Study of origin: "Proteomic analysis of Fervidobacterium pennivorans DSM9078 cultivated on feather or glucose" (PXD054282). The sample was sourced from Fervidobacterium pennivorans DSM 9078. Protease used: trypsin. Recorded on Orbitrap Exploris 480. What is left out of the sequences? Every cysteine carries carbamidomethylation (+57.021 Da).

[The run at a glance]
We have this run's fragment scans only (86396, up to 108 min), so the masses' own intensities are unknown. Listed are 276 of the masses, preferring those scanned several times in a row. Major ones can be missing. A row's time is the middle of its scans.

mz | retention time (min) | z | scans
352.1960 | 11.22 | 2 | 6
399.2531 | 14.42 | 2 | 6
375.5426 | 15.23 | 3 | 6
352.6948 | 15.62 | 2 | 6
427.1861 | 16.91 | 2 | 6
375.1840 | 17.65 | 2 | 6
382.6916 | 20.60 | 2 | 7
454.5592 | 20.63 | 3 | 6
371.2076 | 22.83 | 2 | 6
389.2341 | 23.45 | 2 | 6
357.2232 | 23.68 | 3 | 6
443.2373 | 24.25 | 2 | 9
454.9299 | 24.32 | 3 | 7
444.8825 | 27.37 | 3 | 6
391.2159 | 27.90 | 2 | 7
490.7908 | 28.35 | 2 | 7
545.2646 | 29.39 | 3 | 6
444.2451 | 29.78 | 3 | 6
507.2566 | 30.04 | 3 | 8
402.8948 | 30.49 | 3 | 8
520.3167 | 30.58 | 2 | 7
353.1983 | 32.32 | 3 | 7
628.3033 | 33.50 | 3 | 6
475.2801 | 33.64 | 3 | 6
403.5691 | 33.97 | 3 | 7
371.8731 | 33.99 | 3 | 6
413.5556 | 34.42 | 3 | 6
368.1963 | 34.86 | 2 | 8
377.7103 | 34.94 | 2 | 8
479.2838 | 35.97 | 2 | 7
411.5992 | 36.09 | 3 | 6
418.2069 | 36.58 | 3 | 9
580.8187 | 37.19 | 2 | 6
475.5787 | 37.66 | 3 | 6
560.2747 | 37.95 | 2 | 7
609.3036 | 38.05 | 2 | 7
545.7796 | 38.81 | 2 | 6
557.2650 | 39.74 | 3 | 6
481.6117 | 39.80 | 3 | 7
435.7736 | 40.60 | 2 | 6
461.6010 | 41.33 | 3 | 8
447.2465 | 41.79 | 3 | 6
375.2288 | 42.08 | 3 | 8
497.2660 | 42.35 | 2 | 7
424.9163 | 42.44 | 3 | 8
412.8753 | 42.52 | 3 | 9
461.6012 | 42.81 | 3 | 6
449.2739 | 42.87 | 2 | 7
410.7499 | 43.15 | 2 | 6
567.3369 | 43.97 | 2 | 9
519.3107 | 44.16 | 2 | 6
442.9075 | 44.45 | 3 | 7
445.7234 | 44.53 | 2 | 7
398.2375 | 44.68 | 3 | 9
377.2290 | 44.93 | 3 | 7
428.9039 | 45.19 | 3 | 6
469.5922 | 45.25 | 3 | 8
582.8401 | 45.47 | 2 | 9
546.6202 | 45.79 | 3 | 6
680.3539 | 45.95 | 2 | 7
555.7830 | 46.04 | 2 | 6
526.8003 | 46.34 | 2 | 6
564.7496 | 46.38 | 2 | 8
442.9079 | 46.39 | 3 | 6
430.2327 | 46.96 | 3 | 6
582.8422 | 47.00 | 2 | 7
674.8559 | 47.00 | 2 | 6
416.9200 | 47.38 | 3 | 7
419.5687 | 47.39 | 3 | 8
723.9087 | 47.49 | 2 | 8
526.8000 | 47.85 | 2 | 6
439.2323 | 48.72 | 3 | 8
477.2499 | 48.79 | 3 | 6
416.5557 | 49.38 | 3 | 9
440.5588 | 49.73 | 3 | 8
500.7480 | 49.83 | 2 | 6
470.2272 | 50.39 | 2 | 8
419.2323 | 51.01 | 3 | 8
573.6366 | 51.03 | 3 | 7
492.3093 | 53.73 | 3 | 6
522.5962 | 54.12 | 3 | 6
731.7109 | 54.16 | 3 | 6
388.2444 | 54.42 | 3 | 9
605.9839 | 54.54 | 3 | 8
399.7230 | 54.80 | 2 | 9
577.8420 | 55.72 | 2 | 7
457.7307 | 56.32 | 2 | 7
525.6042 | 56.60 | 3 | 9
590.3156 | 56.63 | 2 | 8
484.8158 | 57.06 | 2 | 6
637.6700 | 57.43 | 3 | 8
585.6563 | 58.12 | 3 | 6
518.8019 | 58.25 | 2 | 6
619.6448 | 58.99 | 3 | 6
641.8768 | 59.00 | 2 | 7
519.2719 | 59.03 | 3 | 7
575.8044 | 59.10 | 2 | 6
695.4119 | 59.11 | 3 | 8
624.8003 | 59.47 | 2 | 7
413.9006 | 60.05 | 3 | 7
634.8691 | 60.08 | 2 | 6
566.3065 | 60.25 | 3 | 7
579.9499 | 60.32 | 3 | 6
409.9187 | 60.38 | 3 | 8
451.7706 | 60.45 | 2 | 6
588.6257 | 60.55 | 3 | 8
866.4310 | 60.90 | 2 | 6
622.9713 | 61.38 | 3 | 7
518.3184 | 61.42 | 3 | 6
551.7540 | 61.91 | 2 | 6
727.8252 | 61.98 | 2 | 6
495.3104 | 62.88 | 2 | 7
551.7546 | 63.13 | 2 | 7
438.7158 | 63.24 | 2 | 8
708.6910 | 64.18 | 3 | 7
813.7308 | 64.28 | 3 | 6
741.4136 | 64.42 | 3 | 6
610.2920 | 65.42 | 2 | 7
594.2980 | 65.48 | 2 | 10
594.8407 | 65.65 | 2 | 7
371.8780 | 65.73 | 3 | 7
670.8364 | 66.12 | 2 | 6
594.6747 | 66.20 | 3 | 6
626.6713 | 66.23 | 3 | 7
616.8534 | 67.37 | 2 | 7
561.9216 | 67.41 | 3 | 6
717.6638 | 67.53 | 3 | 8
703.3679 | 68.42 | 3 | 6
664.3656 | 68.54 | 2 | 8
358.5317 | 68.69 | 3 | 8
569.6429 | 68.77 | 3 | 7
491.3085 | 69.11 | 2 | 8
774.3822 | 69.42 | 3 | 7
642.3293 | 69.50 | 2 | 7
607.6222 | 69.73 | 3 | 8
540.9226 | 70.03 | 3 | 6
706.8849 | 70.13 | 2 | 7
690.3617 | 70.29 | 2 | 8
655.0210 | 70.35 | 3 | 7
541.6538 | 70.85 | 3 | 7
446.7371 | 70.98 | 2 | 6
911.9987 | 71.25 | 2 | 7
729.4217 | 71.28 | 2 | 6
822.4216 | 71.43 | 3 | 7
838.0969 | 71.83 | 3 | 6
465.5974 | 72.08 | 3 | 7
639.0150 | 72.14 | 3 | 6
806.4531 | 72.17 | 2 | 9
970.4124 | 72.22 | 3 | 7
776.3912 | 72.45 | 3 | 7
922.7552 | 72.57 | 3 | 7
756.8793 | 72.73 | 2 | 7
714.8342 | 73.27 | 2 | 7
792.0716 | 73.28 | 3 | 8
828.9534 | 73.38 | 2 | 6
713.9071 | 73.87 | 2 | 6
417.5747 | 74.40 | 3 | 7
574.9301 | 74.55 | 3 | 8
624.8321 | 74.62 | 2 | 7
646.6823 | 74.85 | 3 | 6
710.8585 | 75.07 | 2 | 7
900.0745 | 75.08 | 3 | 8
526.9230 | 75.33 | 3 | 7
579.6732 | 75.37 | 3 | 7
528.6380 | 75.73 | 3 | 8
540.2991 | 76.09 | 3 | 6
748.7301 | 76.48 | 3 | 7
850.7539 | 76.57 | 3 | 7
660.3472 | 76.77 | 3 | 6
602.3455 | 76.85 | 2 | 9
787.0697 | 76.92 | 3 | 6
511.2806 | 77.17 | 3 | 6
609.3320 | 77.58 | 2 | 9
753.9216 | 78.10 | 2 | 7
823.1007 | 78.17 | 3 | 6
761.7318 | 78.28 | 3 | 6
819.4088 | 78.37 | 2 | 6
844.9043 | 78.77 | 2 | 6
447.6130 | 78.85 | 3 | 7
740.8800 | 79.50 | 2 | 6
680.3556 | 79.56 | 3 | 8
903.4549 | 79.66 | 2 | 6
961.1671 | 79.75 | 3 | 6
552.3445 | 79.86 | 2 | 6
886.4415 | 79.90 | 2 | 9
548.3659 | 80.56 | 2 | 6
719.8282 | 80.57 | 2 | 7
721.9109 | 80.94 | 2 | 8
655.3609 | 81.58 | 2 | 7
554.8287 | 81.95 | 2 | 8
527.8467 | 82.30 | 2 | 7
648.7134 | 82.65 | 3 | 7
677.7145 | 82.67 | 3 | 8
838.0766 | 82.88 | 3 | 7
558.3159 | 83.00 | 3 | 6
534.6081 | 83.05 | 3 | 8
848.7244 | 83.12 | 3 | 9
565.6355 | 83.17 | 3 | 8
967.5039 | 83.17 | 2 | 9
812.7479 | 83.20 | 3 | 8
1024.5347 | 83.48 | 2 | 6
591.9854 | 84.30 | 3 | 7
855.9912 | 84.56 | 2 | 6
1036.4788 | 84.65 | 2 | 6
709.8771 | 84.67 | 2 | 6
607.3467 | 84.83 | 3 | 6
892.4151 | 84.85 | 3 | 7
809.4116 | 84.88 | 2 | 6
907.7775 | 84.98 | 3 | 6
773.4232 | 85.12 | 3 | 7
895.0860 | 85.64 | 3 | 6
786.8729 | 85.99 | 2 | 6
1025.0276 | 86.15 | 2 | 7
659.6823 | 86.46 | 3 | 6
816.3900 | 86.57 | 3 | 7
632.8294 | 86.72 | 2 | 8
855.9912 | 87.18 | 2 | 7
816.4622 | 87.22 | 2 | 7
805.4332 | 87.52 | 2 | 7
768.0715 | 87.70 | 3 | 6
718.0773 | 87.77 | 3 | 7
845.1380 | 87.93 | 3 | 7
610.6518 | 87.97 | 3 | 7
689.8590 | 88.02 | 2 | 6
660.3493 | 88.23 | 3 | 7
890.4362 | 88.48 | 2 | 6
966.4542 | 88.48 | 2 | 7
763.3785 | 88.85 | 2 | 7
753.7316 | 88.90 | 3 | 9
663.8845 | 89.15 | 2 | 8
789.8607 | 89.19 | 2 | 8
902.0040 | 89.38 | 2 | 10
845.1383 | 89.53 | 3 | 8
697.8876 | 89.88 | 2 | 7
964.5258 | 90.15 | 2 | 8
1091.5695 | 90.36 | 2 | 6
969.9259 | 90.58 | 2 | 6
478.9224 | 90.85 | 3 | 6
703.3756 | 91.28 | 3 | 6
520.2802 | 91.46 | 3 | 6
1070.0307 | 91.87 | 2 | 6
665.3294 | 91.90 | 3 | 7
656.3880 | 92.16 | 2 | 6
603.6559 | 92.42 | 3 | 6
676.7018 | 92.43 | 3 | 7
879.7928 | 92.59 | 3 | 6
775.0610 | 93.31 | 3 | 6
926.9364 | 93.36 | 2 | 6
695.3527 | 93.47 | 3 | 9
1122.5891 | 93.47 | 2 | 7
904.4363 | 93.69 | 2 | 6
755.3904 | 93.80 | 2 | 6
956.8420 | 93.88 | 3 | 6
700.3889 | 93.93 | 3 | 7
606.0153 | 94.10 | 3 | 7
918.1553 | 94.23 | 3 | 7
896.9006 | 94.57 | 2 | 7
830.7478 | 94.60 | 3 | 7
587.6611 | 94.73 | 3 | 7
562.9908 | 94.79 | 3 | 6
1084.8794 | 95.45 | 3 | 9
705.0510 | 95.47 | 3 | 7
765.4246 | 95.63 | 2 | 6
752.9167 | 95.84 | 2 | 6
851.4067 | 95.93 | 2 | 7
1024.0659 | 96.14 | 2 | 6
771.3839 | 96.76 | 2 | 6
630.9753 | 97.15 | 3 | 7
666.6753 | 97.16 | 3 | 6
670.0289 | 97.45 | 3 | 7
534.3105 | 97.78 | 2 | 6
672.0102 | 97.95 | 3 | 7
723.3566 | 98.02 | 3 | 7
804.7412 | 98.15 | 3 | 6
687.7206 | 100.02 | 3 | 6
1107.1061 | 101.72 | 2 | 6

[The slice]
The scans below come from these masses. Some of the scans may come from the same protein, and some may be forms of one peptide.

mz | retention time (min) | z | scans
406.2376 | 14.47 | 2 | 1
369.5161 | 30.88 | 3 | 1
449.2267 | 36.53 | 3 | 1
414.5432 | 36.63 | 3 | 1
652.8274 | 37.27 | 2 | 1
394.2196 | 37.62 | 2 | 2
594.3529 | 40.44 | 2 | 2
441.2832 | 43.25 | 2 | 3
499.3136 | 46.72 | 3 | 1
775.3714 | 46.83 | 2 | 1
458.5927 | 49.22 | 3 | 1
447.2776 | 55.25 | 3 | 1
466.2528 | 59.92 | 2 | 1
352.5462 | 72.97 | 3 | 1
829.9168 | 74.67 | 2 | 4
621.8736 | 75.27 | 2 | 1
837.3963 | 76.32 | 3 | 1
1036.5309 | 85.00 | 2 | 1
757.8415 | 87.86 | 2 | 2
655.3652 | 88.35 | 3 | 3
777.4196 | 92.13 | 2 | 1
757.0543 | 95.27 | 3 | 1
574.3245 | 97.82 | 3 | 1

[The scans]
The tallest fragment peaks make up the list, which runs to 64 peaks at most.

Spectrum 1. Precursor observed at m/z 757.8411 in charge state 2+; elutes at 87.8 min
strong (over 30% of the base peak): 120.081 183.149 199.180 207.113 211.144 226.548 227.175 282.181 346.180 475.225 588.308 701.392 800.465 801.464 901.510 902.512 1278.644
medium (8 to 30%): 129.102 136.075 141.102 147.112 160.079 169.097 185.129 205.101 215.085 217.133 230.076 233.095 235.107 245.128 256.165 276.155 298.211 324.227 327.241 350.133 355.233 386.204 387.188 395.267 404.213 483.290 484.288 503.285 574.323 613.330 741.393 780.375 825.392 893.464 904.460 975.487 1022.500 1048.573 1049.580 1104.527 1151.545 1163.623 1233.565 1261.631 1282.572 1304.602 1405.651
Candidates, best first:
1. MTMEEIDEFIEK (fairly confident)
Source protein: Cobalamin binding protein (Ferpe_0546, H9UAZ1)
Assigned peaks: y1 +K (147.112) | y2 +E (276.155) | y6 (780.375) | y7 +I (893.464) | y8 +E (1022.500) | y9 +E (1151.545) | y10 +M (1282.572) | b2 +MT (233.095) | y1-18 (129.102) | b2-18 (215.085) | a2 (205.101) | immonium F (120.081)
Probably mixed in: ILAPIIPFTAEEAYQESHLK, 3+, precursor 757.41. Ions: b2 (227.175) | b3 (298.211) | b4 (395.267) | y4 (484.288) | y5 (613.330) | y8 (975.487) | y9 (1104.527) | y10 (1233.565) | y11 (1304.602) | y12 (1405.651)

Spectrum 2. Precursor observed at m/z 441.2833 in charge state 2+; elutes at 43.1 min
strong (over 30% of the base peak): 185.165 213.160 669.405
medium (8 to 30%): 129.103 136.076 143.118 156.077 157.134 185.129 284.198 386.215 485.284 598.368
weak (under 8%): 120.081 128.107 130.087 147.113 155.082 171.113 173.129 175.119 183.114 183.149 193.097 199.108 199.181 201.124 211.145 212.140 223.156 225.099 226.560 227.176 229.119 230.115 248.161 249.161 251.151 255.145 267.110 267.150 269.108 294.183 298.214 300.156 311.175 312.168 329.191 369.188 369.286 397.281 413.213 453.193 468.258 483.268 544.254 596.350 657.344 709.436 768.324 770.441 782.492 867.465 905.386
Candidates, best first:
1. VIAIVGGPR (confident)
Source protein: Cobalamin binding protein (Ferpe_0546, H9UAZ1)
Assigned peaks: y1 +R (175.119) | y3 +GP (329.191) | y4 +G (386.215) | y5 +V (485.284) | y6 +I (598.368) | y7 +A (669.405) | y8 +I (782.492) | b2 +VI (213.160) | b3 +A (284.198) | b4 +I (397.281) | y2-17 (255.145) | y3-17 (312.168) | y4-17 (369.188) | y5-17 (468.258) | a2 (185.165) | a4 (369.286) | int GP (155.082) | int IA-28 (157.134) | int IA (185.129) | int IAI (298.214)

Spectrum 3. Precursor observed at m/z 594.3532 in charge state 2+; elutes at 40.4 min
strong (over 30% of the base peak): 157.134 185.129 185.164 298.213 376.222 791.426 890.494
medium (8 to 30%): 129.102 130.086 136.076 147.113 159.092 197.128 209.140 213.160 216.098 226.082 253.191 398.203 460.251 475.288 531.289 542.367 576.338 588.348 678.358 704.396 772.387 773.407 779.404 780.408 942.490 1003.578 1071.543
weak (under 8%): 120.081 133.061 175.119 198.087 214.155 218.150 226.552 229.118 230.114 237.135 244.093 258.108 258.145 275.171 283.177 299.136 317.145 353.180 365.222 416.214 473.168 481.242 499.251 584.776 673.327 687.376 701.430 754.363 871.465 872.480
Candidates, best first:
1. ALLVSQTVTQK (confident)
Source protein: Cobalamin binding protein (Ferpe_0546, H9UAZ1)
Assigned peaks: y1 +K (147.113) | y2 +Q (275.171) | y3 +T (376.222) | y4 +V (475.288) | y5 +T (576.338) | y6 +Q (704.396) | y7 +S (791.426) | y8 +V (890.494) | y9 +L (1003.578) | b2 +AL (185.129) | b3 +L (298.213) | y1-18 (129.102) | y1-17 (130.086) | y2-17 (258.145) | y8-18 (872.480) | a2 (157.134) | int LV-28 (185.164) | int SQ-18 (198.087) | int LV (213.160) | int SQ (216.098) | int QT (230.114) | int SQT-18 (299.136) | int SQT (317.145) | int VSQT (416.214)

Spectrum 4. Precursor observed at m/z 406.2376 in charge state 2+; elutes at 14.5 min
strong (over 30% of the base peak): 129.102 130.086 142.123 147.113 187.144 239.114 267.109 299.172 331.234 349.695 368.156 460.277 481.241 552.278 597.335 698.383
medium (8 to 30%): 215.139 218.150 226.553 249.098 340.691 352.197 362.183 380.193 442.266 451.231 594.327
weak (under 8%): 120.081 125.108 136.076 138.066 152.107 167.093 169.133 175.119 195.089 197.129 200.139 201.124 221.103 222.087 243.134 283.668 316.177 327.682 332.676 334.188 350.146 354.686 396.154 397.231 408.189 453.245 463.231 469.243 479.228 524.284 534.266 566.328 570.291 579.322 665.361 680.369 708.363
Candidates, best first:
1. ITHELAK (confident)
Source protein: Cobalamin binding protein (Ferpe_0546, H9UAZ1)
Assigned peaks: y1 +K (147.113) | y2 +A (218.150) | y3 +L (331.234) | y4 +E (460.277) | y5 +H (597.335) | y5^2 (299.172) | y6 +T (698.383) | y6^2 (349.695) | b2 +IT (215.139) | b3 +H (352.197) | b4 +E (481.241) | b5 +L (594.327) | b6 +A (665.361) | y1-18 (129.102) | y1-17 (130.086) | y2-18 (200.139) | y2-17 (201.124) | y4-18 (442.266) | y5-18 (579.322) | y6-18 (680.369) | y6-18^2 (340.691) | b2-18 (197.129) | b3-18 (334.188) | b4-18 (463.231) | a2 (187.144) | a4 (453.245) | a5 (566.328) | p-18^2 (397.231) | int TH-18 (221.103) | int TH (239.114) | int EL (243.134) | int HE-18 (249.098) | int HE (267.109) | int THE-18 (350.146) | int HEL-18 (362.183) | int THE (368.156) | int HEL (380.193) | int HELA (451.231)

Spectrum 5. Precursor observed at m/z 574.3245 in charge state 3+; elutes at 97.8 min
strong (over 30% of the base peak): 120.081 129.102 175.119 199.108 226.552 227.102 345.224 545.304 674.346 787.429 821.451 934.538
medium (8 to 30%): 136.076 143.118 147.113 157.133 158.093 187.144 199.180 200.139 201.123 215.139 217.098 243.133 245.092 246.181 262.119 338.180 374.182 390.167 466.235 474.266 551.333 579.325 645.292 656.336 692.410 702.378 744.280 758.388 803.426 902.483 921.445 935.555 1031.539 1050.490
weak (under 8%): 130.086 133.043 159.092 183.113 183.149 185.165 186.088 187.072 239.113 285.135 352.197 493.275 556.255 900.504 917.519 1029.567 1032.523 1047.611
Candidates, best first:
1. NLTHLIELLEAEGIR (confident)
Source protein: Cobalamin binding protein (Ferpe_0546, H9UAZ1)
Assigned peaks: y1 +R (175.119) | y3 +GI (345.224) | y4 +E (474.266) | y5 +A (545.304) | y6 +E (674.346) | y7 +L (787.429) | y9 +EL (1029.567) | b4 (466.235) | b5 +L (579.325) | b6 +I (692.410) | b7 +E (821.451) | b8 +L (934.538) | b9 +L (1047.611) | y1-17 (158.093) | y6-18 (656.336) | a2 (200.139) | a5 (551.333) | int EG (187.072) | int LT-28 (187.144) | int LT (215.139) | int TH (239.113) | int IE (243.133) | int LTH (352.197) | int HLIE (493.275)

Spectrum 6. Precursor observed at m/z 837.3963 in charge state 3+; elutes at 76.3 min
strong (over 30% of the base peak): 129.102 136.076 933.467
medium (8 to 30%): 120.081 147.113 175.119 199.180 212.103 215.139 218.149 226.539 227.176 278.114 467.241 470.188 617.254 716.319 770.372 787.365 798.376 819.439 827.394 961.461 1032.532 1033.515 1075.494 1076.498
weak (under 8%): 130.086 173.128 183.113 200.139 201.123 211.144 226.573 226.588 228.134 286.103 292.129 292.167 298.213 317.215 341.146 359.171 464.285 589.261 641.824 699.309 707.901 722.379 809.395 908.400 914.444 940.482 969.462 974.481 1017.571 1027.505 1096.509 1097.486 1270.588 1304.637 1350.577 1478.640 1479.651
Candidates, best first:
1. YKMFEVYNMGSQVPNEEFVAK (confident)
Source protein: Cobalamin binding protein (Ferpe_0546, H9UAZ1)
Assigned peaks: y1 +K (147.113) | y2 +A (218.149) | y3 +V (317.215) | y4 +F (464.285) | y6 +EE (722.379) | y8 +PN (933.467) | y8^2 (467.241) | y9 +V (1032.532) | y12 +GSQ (1304.637) | b2 +YK (292.167) | b3^2 +M (212.103) | b5 +FE (699.309) | b6 +V (798.376) | b7 +Y (961.461) | b8 +N (1075.494) | b11 +MGS (1350.577) | b12 +Q (1478.640) | b18^2 (1097.486) | y1-18 (129.102) | y1-17 (130.086) | y2-18 (200.139) | y2-17 (201.123) | int QV (228.134) | int YN (278.114) | int PNE (341.146) | int PNEE (470.188) | int PNEEF (617.254) | int PNEEFV (716.319) | immonium F (120.081) | immonium Y (136.076) | b8+i (1076.498) | b12+i (1479.651)

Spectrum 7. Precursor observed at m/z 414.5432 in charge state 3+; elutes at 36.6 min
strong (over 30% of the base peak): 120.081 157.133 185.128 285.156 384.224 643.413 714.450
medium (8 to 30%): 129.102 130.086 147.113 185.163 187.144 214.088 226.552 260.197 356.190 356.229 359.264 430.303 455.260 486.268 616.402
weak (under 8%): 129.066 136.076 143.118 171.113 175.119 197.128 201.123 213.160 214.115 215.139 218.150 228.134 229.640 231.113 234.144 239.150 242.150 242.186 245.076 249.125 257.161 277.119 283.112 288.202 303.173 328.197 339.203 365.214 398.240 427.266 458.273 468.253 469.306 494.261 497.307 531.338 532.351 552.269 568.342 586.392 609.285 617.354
Candidates, best first:
1. VRETFDEFAK (confident)
Source protein: Twitching motility protein PilT (Ferpe_1655, H9UDX0)
Assigned peaks: y1 +K (147.113) | y2 +A (218.150) | y3 +F (365.214) | y4 +E (494.261) | y5 +D (609.285) | b4 (486.268) | y1-18 (129.102) | y1-17 (130.086) | y2-17 (201.123) | b2-17 (239.150) | b2-17^2 (120.081) | b4-18 (468.253) | a4 (458.273)
Probably mixed in: LAGGVAVIK, 2+, precursor 414.27. Ions: b2 (185.128) | b3 (242.150) | y2 (260.197) | y3 (359.264) | b5 (398.240) | y4 (430.303) | b7 (568.342) | y6 (586.392) | y7 (643.413) | y8 (714.450)

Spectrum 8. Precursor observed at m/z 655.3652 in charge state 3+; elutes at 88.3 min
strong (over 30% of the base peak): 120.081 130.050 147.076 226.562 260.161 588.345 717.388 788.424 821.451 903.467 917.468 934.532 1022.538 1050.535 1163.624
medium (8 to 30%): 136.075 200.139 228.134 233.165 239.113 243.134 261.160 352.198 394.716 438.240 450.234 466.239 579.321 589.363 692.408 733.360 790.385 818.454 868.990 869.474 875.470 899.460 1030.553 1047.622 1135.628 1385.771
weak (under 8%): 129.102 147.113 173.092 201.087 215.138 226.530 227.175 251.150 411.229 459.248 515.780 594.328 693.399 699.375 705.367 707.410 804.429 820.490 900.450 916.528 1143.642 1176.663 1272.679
Against scan 5, the neutral mass is about 243.12 Da heavier. The peaks in common include scan 5's b4, b5, b6, b7, b8 and b9. Shifted by that mass: scan 5's y3 to 588.345 (y5 here), y4 to 717.388 (y6 here), y5 to 788.424 (y7 here), y6 to 917.468 (y8 here), y7 to 1030.553 (y9 here).
Candidates, best first:
1. NLTHLIELLEAEGIRDK (confident)
Source protein: Cobalamin binding protein (Ferpe_0546, H9UAZ1)
Assigned peaks: y1 +K (147.113) | y5 (588.345) | y6 +E (717.388) | y7 +A (788.424) | y7^2 (394.716) | y8 +E (917.468) | y9 +L (1030.553) | y9^2 (515.780) | y10 +L (1143.642) | y11 +E (1272.679) | y12 +I (1385.771) | y14^2 +HL (818.454) | y15^2 +T (868.990) | b2 +NL (228.134) | b4 +TH (466.239) | b5 +L (579.321) | b6 +I (692.408) | b7 +E (821.451) | b7^2 (411.229) | b8 +L (934.532) | b9 +L (1047.622) | b10 +E (1176.663) | y1-18 (129.102) | y6-18 (699.375) | y8-18 (899.460) | y8-17 (900.450) | y8-18^2 (450.234) | b7-17 (804.429) | b8-18 (916.528) | a2 (200.139) | int EA-28 (173.092) | int EA (201.087) | int LT (215.138) | int LI (227.175) | int TH (239.113) | int IE (243.134) | int HL (251.150) | int LTH (352.198)

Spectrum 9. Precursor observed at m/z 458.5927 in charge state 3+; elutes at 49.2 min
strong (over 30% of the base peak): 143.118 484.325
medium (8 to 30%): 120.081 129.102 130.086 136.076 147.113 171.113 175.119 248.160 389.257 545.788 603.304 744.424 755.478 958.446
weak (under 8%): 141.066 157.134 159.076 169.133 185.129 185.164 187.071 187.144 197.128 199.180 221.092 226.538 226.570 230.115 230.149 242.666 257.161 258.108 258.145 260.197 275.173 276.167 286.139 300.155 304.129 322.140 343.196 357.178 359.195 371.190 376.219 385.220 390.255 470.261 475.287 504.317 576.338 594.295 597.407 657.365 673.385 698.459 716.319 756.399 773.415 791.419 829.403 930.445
Compared with scan 3, this peptide measures about 186.06 Da heavier. The peaks in common include scan 3's y1, y2, y3, y4, y5 and y7. Shifted by that mass: that scan's b2 to 371.190 (b4 here).
Candidates, best first:
1. ADALLVSQTVTQK (confident)
Source protein: Cobalamin binding protein (Ferpe_0546, H9UAZ1)
Assigned peaks: y1 +K (147.113) | y2 +Q (275.173) | y3 +T (376.219) | y4 +V (475.287) | y5 +T (576.338) | y7 +SQ (791.419) | b2 +AD (187.071) | b3 +A (258.108) | b4 +L (371.190) | y1-18 (129.102) | y1-17 (130.086) | y2-18 (257.161) | y2-17 (258.145) | y3-17 (359.195) | y7-18 (773.415) | a2 (159.076) | a3 (230.115) | a4 (343.196)

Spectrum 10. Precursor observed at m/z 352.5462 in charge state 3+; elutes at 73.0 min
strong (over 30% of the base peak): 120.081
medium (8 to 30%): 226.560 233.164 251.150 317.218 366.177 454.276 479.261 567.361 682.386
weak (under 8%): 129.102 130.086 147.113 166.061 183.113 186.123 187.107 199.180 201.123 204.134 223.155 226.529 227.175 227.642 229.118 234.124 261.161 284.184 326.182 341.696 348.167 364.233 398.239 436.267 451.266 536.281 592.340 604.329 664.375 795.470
Candidates, best first:
1. FILDIHLGK (confident)
Source protein: Twitching motility protein PilT (Ferpe_1655, H9UDX0)
Assigned peaks: y1 +K (147.113) | y2 +G (204.134) | y3 +L (317.218) | y4 +H (454.276) | y4^2 (227.642) | y5 +I (567.361) | y5^2 (284.184) | y6 +D (682.386) | y6^2 (341.696) | y7 +L (795.470) | y7^2 (398.239) | b2 +FI (261.161) | y1-18 (129.102) | y1-17 (130.086) | y2-18 (186.123) | y2-17 (187.107) | y4-18 (436.267) | y6-18 (664.375) | a2 (233.164) | int IL-28 (199.180) | int LD-28 (201.123) | int IH-28 (223.155) | int IL (227.175) | int LD (229.118) | int IH (251.150) | int IHL (364.233) | int DIH (366.177) | int LDIH (479.261) | immonium F (120.081)

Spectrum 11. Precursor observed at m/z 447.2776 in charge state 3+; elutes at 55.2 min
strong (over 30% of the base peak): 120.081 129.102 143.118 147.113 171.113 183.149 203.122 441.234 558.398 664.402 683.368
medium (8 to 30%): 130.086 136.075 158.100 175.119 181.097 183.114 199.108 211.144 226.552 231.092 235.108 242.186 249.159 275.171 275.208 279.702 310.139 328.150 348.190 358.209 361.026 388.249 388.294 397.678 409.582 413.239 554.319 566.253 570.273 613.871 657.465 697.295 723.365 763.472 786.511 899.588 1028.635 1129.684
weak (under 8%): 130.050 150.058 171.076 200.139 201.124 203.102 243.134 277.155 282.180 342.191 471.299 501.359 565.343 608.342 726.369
Candidates, best first:
1. IPTEIEVGIIKK (confident)
Source protein: Flagellar motor switch protein FliM (Ferpe_0038, H9U9K7)
Assigned peaks: y1 +K (147.113) | y2 +K (275.208) | y3 +I (388.294) | y5 +GI (558.398) | y5^2 (279.702) | y6 +V (657.465) | y7 +E (786.511) | y8 +I (899.588) | y9 +E (1028.635) | y10 +T (1129.684) | y10^2 (565.343) | y11^2 +P (613.871) | y11^3 (409.582) | b2 +IP (211.144) | b4 +TE (441.234) | b5 +I (554.319) | y1-18 (129.102) | y1-17 (130.086) | a2 (183.149) | a4 (413.239) | int PTE-18 (310.139) | int PTE (328.150) | int PTEIE (570.273)

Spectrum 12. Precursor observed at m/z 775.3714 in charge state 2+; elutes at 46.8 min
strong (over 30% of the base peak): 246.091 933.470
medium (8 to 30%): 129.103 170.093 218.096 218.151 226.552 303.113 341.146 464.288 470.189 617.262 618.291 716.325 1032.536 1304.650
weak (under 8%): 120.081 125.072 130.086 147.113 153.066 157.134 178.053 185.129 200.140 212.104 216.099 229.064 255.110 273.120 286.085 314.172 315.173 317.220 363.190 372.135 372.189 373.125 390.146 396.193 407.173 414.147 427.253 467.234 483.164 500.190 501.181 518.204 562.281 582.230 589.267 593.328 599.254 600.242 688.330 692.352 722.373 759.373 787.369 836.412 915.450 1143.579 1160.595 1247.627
Compared with scan 6, this peptide measures about 960.44 Da lighter. The peaks in common include that scan's y2, y3, y4, y6, y8, y8^2, y9 and y12. Moved by the same mass: that scan's b11 to 390.146 (b4 here), b12 to 518.204 (b5 here).
Candidates, best first:
1. NMGSQVPNEEFVAK (confident)
Source protein: Cobalamin binding protein (Ferpe_0546, H9UAZ1)
Assigned peaks: y1 +K (147.113) | y2 +A (218.151) | y3 +V (317.220) | y4 +F (464.288) | y5 +E (593.328) | y6 +E (722.373) | y7 +N (836.412) | y8 +P (933.470) | y8^2 (467.234) | y9 +V (1032.536) | y10 +Q (1160.595) | y11 +S (1247.627) | y12 +G (1304.650) | b2 +NM (246.091) | b3 +G (303.113) | b4 +S (390.146) | b5 +Q (518.204) | y1-18 (129.103) | y1-17 (130.086) | y2-18 (200.140) | y8-18 (915.450) | y10-17 (1143.579) | b2-17 (229.064) | b3-17 (286.085) | b4-18 (372.135) | b5-18 (500.190) | b5-17 (501.181) | b6-17 (600.242) | a2 (218.096) | int PN (212.104) | int SQ (216.099) | int GSQ-18 (255.110) | int GSQ (273.120) | int PNE (341.146) | int GSQV (372.189) | int PNEE (470.189) | int PNEEF (617.262) | int PNEEFV (716.325) | immonium F (120.081)

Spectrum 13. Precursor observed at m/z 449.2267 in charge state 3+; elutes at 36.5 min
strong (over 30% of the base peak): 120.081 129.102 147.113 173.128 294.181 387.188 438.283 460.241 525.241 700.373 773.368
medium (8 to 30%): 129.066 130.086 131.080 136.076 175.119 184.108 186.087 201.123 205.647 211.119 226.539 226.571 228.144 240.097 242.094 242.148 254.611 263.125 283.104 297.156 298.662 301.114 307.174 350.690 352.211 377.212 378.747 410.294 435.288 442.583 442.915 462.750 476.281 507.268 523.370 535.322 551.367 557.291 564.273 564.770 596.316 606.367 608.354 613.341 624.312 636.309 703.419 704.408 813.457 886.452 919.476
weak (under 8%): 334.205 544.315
Candidates, best first:
1. TVQMIHENFAR (confident)
Source protein: Flagellar motor switch protein FliM (Ferpe_0038, H9U9K7)
Assigned peaks: y1 +R (175.119) | y4 +NFA (507.268) | y5 +E (636.309) | y6 +H (773.368) | y6^2 (387.188) | y7 +I (886.452) | b2 +TV (201.123) | y2-18 (228.144) | y9-18^2 (564.273) | y9-17^2 (564.770) | a2 (173.128) | immonium F (120.081)

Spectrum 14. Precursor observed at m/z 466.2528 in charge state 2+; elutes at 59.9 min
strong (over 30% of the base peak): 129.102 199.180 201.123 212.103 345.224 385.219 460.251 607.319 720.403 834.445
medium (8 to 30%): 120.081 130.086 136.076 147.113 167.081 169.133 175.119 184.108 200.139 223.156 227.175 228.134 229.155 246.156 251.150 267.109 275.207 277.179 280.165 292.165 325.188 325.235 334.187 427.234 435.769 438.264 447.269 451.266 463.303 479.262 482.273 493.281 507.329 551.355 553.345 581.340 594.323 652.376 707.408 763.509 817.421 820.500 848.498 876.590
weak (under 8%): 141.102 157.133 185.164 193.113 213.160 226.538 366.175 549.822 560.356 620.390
Candidates, best first:
1. PNIFDVAR (confident)
Source protein: Transcriptional regulator (Ferpe_1842, H9UEF0)
Assigned peaks: y1 +R (175.119) | y2 +A (246.156) | y3 +V (345.224) | y4 +D (460.251) | y5 +F (607.319) | y6 +I (720.403) | y7 +N (834.445) | b2 +PN (212.103) | b3 +I (325.188) | y7-17 (817.421) | a2 (184.108) | immonium F (120.081)

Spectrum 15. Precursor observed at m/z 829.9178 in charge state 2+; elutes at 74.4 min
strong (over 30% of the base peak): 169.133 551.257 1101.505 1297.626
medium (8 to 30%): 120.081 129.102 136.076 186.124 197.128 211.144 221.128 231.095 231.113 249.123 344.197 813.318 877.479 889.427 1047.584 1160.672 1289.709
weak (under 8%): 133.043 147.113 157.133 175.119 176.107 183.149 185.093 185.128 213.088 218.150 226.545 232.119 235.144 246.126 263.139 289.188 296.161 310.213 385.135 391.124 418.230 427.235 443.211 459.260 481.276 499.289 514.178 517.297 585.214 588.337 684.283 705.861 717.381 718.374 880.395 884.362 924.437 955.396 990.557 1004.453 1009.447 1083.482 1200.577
Candidates, best first:
1. FTLPVPDGDEAVEAAK (confident)
Source protein: Cobalamin binding protein (Ferpe_0546, H9UAZ1)
Assigned peaks: y1 +K (147.113) | y2 +A (218.150) | y3 +A (289.188) | y4 +E (418.230) | y5 +V (517.297) | y6 +A (588.337) | y7 +E (717.381) | y9 +GD (889.427) | y10 +D (1004.453) | y11 +P (1101.505) | y11^2 (551.257) | y12 +V (1200.577) | y13 +P (1297.626) | y14^2 +L (705.861) | b2 +FT (249.123) | b4 +LP (459.260) | y1-18 (129.102) | y5-18 (499.289) | b2-18 (231.113) | b3-18 (344.197) | a2 (221.128) | int PV-28 (169.133) | int LP-28 (183.149) | int PD-28 (185.093) | int PV (197.128) | int LP (211.144) | int PD (213.088) | int LPV (310.213) | int PDGD (385.135) | int PDGDE (514.178) | int PDGDEA (585.214) | immonium F (120.081)

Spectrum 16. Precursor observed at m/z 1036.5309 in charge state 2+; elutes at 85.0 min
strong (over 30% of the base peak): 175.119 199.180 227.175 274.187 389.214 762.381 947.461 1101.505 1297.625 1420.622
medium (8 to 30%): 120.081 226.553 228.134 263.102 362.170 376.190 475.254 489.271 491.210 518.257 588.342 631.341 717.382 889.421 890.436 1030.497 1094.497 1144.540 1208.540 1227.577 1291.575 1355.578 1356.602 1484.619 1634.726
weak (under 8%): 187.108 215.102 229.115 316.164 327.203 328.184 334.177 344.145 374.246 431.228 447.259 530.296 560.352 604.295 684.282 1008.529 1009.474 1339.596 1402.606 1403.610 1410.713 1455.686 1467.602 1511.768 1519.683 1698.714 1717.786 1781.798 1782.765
Relative to scan 15, the neutral mass is about 413.23 Da heavier. The peaks in common include scan 15's y6, y7, y9, y11 and y13.
Candidates, best first:
1. VQVSFTLPVPDGDEAVEAAK (fairly confident)
Source protein: Cobalamin binding protein (Ferpe_0546, H9UAZ1)
Assigned peaks: y6 (588.342) | y7 +E (717.382) | y9 +GD (889.421) | y11 +PD (1101.505) | y13 +PV (1297.625) | y14 +L (1410.713) | y15 +T (1511.768) | b2 +VQ (228.134) | b3 +V (327.203) | immonium F (120.081)
Probably mixed in: LIFDVEM[Oxidation]NM[Oxidation]GQMLEDVR, 2+, precursor 1036.48. Ions: y1 (175.119) | b2 (227.175) | y2 (274.187) | b3 (374.246) | y3 (389.214) | b4 (489.271) | y4 (518.257) | y5 (631.341) | y6 (762.381) | y7 (890.436) | y8 (947.461) | y9 (1094.497) | y10 (1208.540) | y11 (1355.578) | y12 (1484.619) | y14 (1698.714)

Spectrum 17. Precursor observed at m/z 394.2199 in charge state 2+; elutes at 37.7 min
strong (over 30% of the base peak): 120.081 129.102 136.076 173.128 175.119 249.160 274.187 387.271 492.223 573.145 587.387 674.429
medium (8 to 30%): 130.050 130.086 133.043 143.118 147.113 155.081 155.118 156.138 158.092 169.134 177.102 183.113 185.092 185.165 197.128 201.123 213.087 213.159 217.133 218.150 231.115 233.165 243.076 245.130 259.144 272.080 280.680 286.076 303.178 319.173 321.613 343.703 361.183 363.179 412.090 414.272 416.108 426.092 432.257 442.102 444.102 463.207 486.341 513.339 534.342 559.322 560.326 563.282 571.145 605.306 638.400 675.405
Candidates, best first:
1. EVGDVIR (tentative)
Source protein: Flagellar motor switch protein FliM (Ferpe_0038, H9U9K7), if the peptide is right
Assigned peaks: y1 +R (175.119) | y3 +VI (387.271) | y5 +GD (559.322) | y1-17 (158.092) | a2 (201.123)

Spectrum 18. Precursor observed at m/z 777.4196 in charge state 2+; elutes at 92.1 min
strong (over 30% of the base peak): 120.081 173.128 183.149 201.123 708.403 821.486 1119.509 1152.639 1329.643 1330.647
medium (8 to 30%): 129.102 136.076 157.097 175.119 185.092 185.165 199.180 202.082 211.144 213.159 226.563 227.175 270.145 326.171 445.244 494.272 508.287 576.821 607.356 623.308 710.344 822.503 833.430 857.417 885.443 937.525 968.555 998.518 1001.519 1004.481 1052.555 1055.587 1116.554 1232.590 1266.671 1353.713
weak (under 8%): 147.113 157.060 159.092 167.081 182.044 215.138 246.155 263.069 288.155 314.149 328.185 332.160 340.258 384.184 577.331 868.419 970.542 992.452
Candidates, best first:
1. SISNPSFITIFTAR (confident)
Source protein: Flagellar motor switch protein FliM (Ferpe_0038, H9U9K7)
Assigned peaks: y1 +R (175.119) | y2 +A (246.155) | y4 +FT (494.272) | y5 +I (607.356) | y6 +T (708.403) | y7 +I (821.486) | y8 +F (968.555) | y9 +S (1055.587) | y10 +P (1152.639) | y10^2 (576.821) | y11 +N (1266.671) | y12 +S (1353.713) | b2 +SI (201.123) | b3 +S (288.155) | b3-18 (270.145) | b4-18 (384.184) | a2 (173.128) | int PS-28 (157.097) | int PS-18 (167.081) | int PS (185.092) | int SN (202.082) | int IT (215.138) | int PSF-18 (314.149) | int PSF (332.160) | int PSFI (445.244) | immonium F (120.081)
Probably mixed in: LILVDPAPIFGM[Oxidation]PR, 2+, precursor 777.94. Ions: b2 (227.175) | b3 (340.258) | y7 (833.430) | y9 (1001.519) | y10 (1116.554)

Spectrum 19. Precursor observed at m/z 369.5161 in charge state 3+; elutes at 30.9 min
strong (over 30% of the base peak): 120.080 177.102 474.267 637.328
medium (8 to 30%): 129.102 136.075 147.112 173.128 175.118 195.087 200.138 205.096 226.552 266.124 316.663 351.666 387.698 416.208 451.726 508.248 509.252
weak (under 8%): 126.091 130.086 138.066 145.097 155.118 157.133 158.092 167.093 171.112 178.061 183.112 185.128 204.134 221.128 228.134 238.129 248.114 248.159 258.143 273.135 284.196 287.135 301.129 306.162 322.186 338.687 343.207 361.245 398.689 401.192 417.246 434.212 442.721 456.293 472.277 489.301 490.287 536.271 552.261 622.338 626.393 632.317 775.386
Candidates, best first:
1. GFAGHYGLER (confident)
Source protein: Cobalamin binding protein (Ferpe_0546, H9UAZ1)
Assigned peaks: y1 +R (175.118) | y3 +LE (417.246) | y4 +G (474.267) | y5 +Y (637.328) | y6^2 +H (387.698) | y7^2 +G (416.208) | y8^2 +A (451.726) | b2 +GF (205.096) | y1-17 (158.092) | y2-17 (287.135) | y8-18^2 (442.721) | a2 (177.102) | int GH-28 (167.093) | int GL (171.112) | int GH (195.087) | int AGH (266.124) | int HY-28 (273.135) | int HY (301.129) | immonium F (120.080) | immonium Y (136.075)

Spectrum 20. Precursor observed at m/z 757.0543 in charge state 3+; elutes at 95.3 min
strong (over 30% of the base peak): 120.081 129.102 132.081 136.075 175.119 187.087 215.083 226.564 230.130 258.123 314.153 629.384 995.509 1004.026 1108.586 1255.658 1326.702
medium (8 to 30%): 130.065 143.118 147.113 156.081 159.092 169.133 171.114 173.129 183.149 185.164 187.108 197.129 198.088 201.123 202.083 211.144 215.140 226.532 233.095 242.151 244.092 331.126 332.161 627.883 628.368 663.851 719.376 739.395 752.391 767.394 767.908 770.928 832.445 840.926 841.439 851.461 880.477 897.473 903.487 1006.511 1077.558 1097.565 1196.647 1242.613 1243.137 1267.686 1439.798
Candidates, best first: no peptide assigned

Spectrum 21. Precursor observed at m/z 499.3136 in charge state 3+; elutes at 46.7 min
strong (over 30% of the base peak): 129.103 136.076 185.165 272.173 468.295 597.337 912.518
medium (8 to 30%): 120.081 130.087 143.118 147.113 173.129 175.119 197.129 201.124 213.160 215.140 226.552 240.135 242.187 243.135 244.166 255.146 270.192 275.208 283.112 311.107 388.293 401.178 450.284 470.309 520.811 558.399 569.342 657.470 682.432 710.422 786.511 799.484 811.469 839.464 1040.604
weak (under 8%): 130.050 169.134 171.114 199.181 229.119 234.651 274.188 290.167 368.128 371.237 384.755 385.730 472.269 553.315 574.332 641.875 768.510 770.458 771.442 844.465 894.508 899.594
Relative to scan 11, this peptide measures about 156.11 Da heavier. Recurring here: that scan's y1, y2, y3, y5, y6, y7 and y8. Moved by the same mass: that scan's b4 to 597.337 (b5 here), b5 to 710.422 (b6 here).
Candidates, best first:
1. RIPTEIEVGIIKK (confident)
Source protein: Flagellar motor switch protein FliM (Ferpe_0038, H9U9K7)
Assigned peaks: y1 +K (147.113) | y2 +K (275.208) | y3 +I (388.293) | y5 +GI (558.399) | y6 +V (657.470) | y7 +E (786.511) | y8 +I (899.594) | b2 +RI (270.192) | b4 +PT (468.295) | b4^2 (234.651) | b5 +E (597.337) | b6 +I (710.422) | b7 +E (839.464) | y1-18 (129.103) | y1-17 (130.087) | y7-18^2 (384.755) | b3-18^2 (175.119) | b4-18 (450.284) | b5-18^2 (290.167) | a5 (569.342) | a6 (682.432) | a7 (811.469)

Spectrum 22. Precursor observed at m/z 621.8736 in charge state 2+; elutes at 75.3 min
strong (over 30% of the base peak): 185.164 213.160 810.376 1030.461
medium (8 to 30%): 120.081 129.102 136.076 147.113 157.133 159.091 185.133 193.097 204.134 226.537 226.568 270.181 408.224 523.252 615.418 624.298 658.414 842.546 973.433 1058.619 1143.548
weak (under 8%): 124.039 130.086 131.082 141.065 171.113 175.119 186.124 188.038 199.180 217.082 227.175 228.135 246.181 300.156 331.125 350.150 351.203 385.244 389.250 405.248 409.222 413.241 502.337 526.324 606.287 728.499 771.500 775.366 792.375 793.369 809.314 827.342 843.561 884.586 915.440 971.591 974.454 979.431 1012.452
Candidates, best first:
1. ALSENLIILTR (fairly confident)
Source protein: Twitching motility protein PilT (Ferpe_1655, H9UDX0)
Assigned peaks: y1 +R (175.119) | y3 +LT (389.250) | y4 +I (502.337) | y5 +I (615.418) | y6 +L (728.499) | y7 +N (842.546) | y8 +E (971.591) | y9 +S (1058.619) | a2 (157.133)
Probably mixed in: VLGYWTDGFGK, 2+, precursor 621.81. Ions: y1 (147.113) | y2 (204.134) | b2 (213.160) | b3 (270.181) | y3 (351.203) | y4 (408.224) | y5 (523.252) | y6 (624.298) | y7 (810.376) | y9 (1030.461) | y10 (1143.548)

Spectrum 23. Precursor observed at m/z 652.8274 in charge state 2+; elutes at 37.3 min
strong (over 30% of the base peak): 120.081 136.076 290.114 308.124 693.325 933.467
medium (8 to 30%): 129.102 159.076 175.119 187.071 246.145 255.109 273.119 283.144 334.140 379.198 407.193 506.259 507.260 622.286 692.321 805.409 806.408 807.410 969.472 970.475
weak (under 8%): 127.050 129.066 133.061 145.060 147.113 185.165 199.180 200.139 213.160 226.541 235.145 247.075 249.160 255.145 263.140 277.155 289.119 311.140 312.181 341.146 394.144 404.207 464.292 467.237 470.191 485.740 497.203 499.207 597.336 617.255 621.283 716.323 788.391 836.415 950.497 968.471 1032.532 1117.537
Relative to scan 12, the neutral mass is about 245.09 Da lighter. Recurring here: that scan's y1, y7, y8, y8^2 and y9. Moved by the same mass: that scan's b4 to 145.060 (b2 here), b5 to 273.119 (b3 here).
Candidates, best first:
1. GSQVPNEEFVAK (fairly confident)
Source protein: Cobalamin binding protein (Ferpe_0546, H9UAZ1)
Assigned peaks: y1 +K (147.113) | y7 (836.415) | y8 +P (933.467) | y8^2 (467.237) | y9 +V (1032.532) | b2 +GS (145.060) | b3 +Q (273.119) | y1-18 (129.102) | y2-18 (200.139) | b2-18 (127.050) | b3-18 (255.109) | int PNE (341.146) | int PNEE (470.191) | int PNEEF (617.255) | int PNEEFV (716.323) | immonium F (120.081)

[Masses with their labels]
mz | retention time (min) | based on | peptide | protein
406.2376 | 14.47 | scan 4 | ITHELAK | Cobalamin binding protein (H9UAZ1)
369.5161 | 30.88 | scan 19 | GFAGHYGLER | Cobalamin binding protein (H9UAZ1)
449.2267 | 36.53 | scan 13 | TVQMIHENFAR | Flagellar motor switch protein FliM (H9U9K7)
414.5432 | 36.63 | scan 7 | VRETFDEFAK | Twitching motility protein PilT (H9UDX0)
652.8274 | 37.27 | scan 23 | GSQVPNEEFVAK | Cobalamin binding protein (H9UAZ1)
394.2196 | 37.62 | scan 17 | EVGDVIR (only a guess) | Flagellar motor switch protein FliM (H9U9K7), if the peptide is right
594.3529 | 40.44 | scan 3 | ALLVSQTVTQK | Cobalamin binding protein (H9UAZ1)
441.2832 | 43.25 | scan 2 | VIAIVGGPR | Cobalamin binding protein (H9UAZ1)
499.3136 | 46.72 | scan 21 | RIPTEIEVGIIKK | Flagellar motor switch protein FliM (H9U9K7)
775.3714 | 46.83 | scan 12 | NMGSQVPNEEFVAK | Cobalamin binding protein (H9UAZ1)
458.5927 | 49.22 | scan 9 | ADALLVSQTVTQK | Cobalamin binding protein (H9UAZ1)
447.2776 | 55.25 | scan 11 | IPTEIEVGIIKK | Flagellar motor switch protein FliM (H9U9K7)
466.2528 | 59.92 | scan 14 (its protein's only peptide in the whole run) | PNIFDVAR | Transcriptional regulator (H9UEF0) (rests on one peptide)
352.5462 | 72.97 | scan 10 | FILDIHLGK | Twitching motility protein PilT (H9UDX0)
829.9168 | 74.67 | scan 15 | FTLPVPDGDEAVEAAK | Cobalamin binding protein (H9UAZ1)
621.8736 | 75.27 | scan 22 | ALSENLIILTR | Twitching motility protein PilT (H9UDX0)
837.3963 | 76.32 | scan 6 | YKMFEVYNMGSQVPNEEFVAK | Cobalamin binding protein (H9UAZ1)
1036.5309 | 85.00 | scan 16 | VQVSFTLPVPDGDEAVEAAK | Cobalamin binding protein (H9UAZ1)
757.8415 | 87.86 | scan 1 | MTMEEIDEFIEK | Cobalamin binding protein (H9UAZ1)
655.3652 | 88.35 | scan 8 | NLTHLIELLEAEGIRDK | Cobalamin binding protein (H9UAZ1)
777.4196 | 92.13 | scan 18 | SISNPSFITIFTAR | Flagellar motor switch protein FliM (H9U9K7)
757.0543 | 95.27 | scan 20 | unknown | -
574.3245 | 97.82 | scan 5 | NLTHLIELLEAEGIR | Cobalamin binding protein (H9UAZ1)

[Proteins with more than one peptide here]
- Scans 1, 2, 3, 4, 5, 6, 8, 9, 12, 15, 16, 19 and 23: 13 peptides of Cobalamin binding protein (Ferpe_0546, H9UAZ1). These scans cover residues 34-53, 104-115, 145-175, 181-193 and 199-231 of its 264 residues.
- Scans 7, 10 and 22: 3 peptides of Twitching motility protein PilT (Ferpe_1655, H9UDX0). These scans cover residues 94-102, 128-138 and 205-214 of its 247 residues.
- Scans 11, 13, 18 and 21: 4 peptides of Flagellar motor switch protein FliM (Ferpe_0038, H9U9K7). These scans cover residues 54-64, 96-109 and 143-155 of its 333 residues. Scan 17 may belong here too.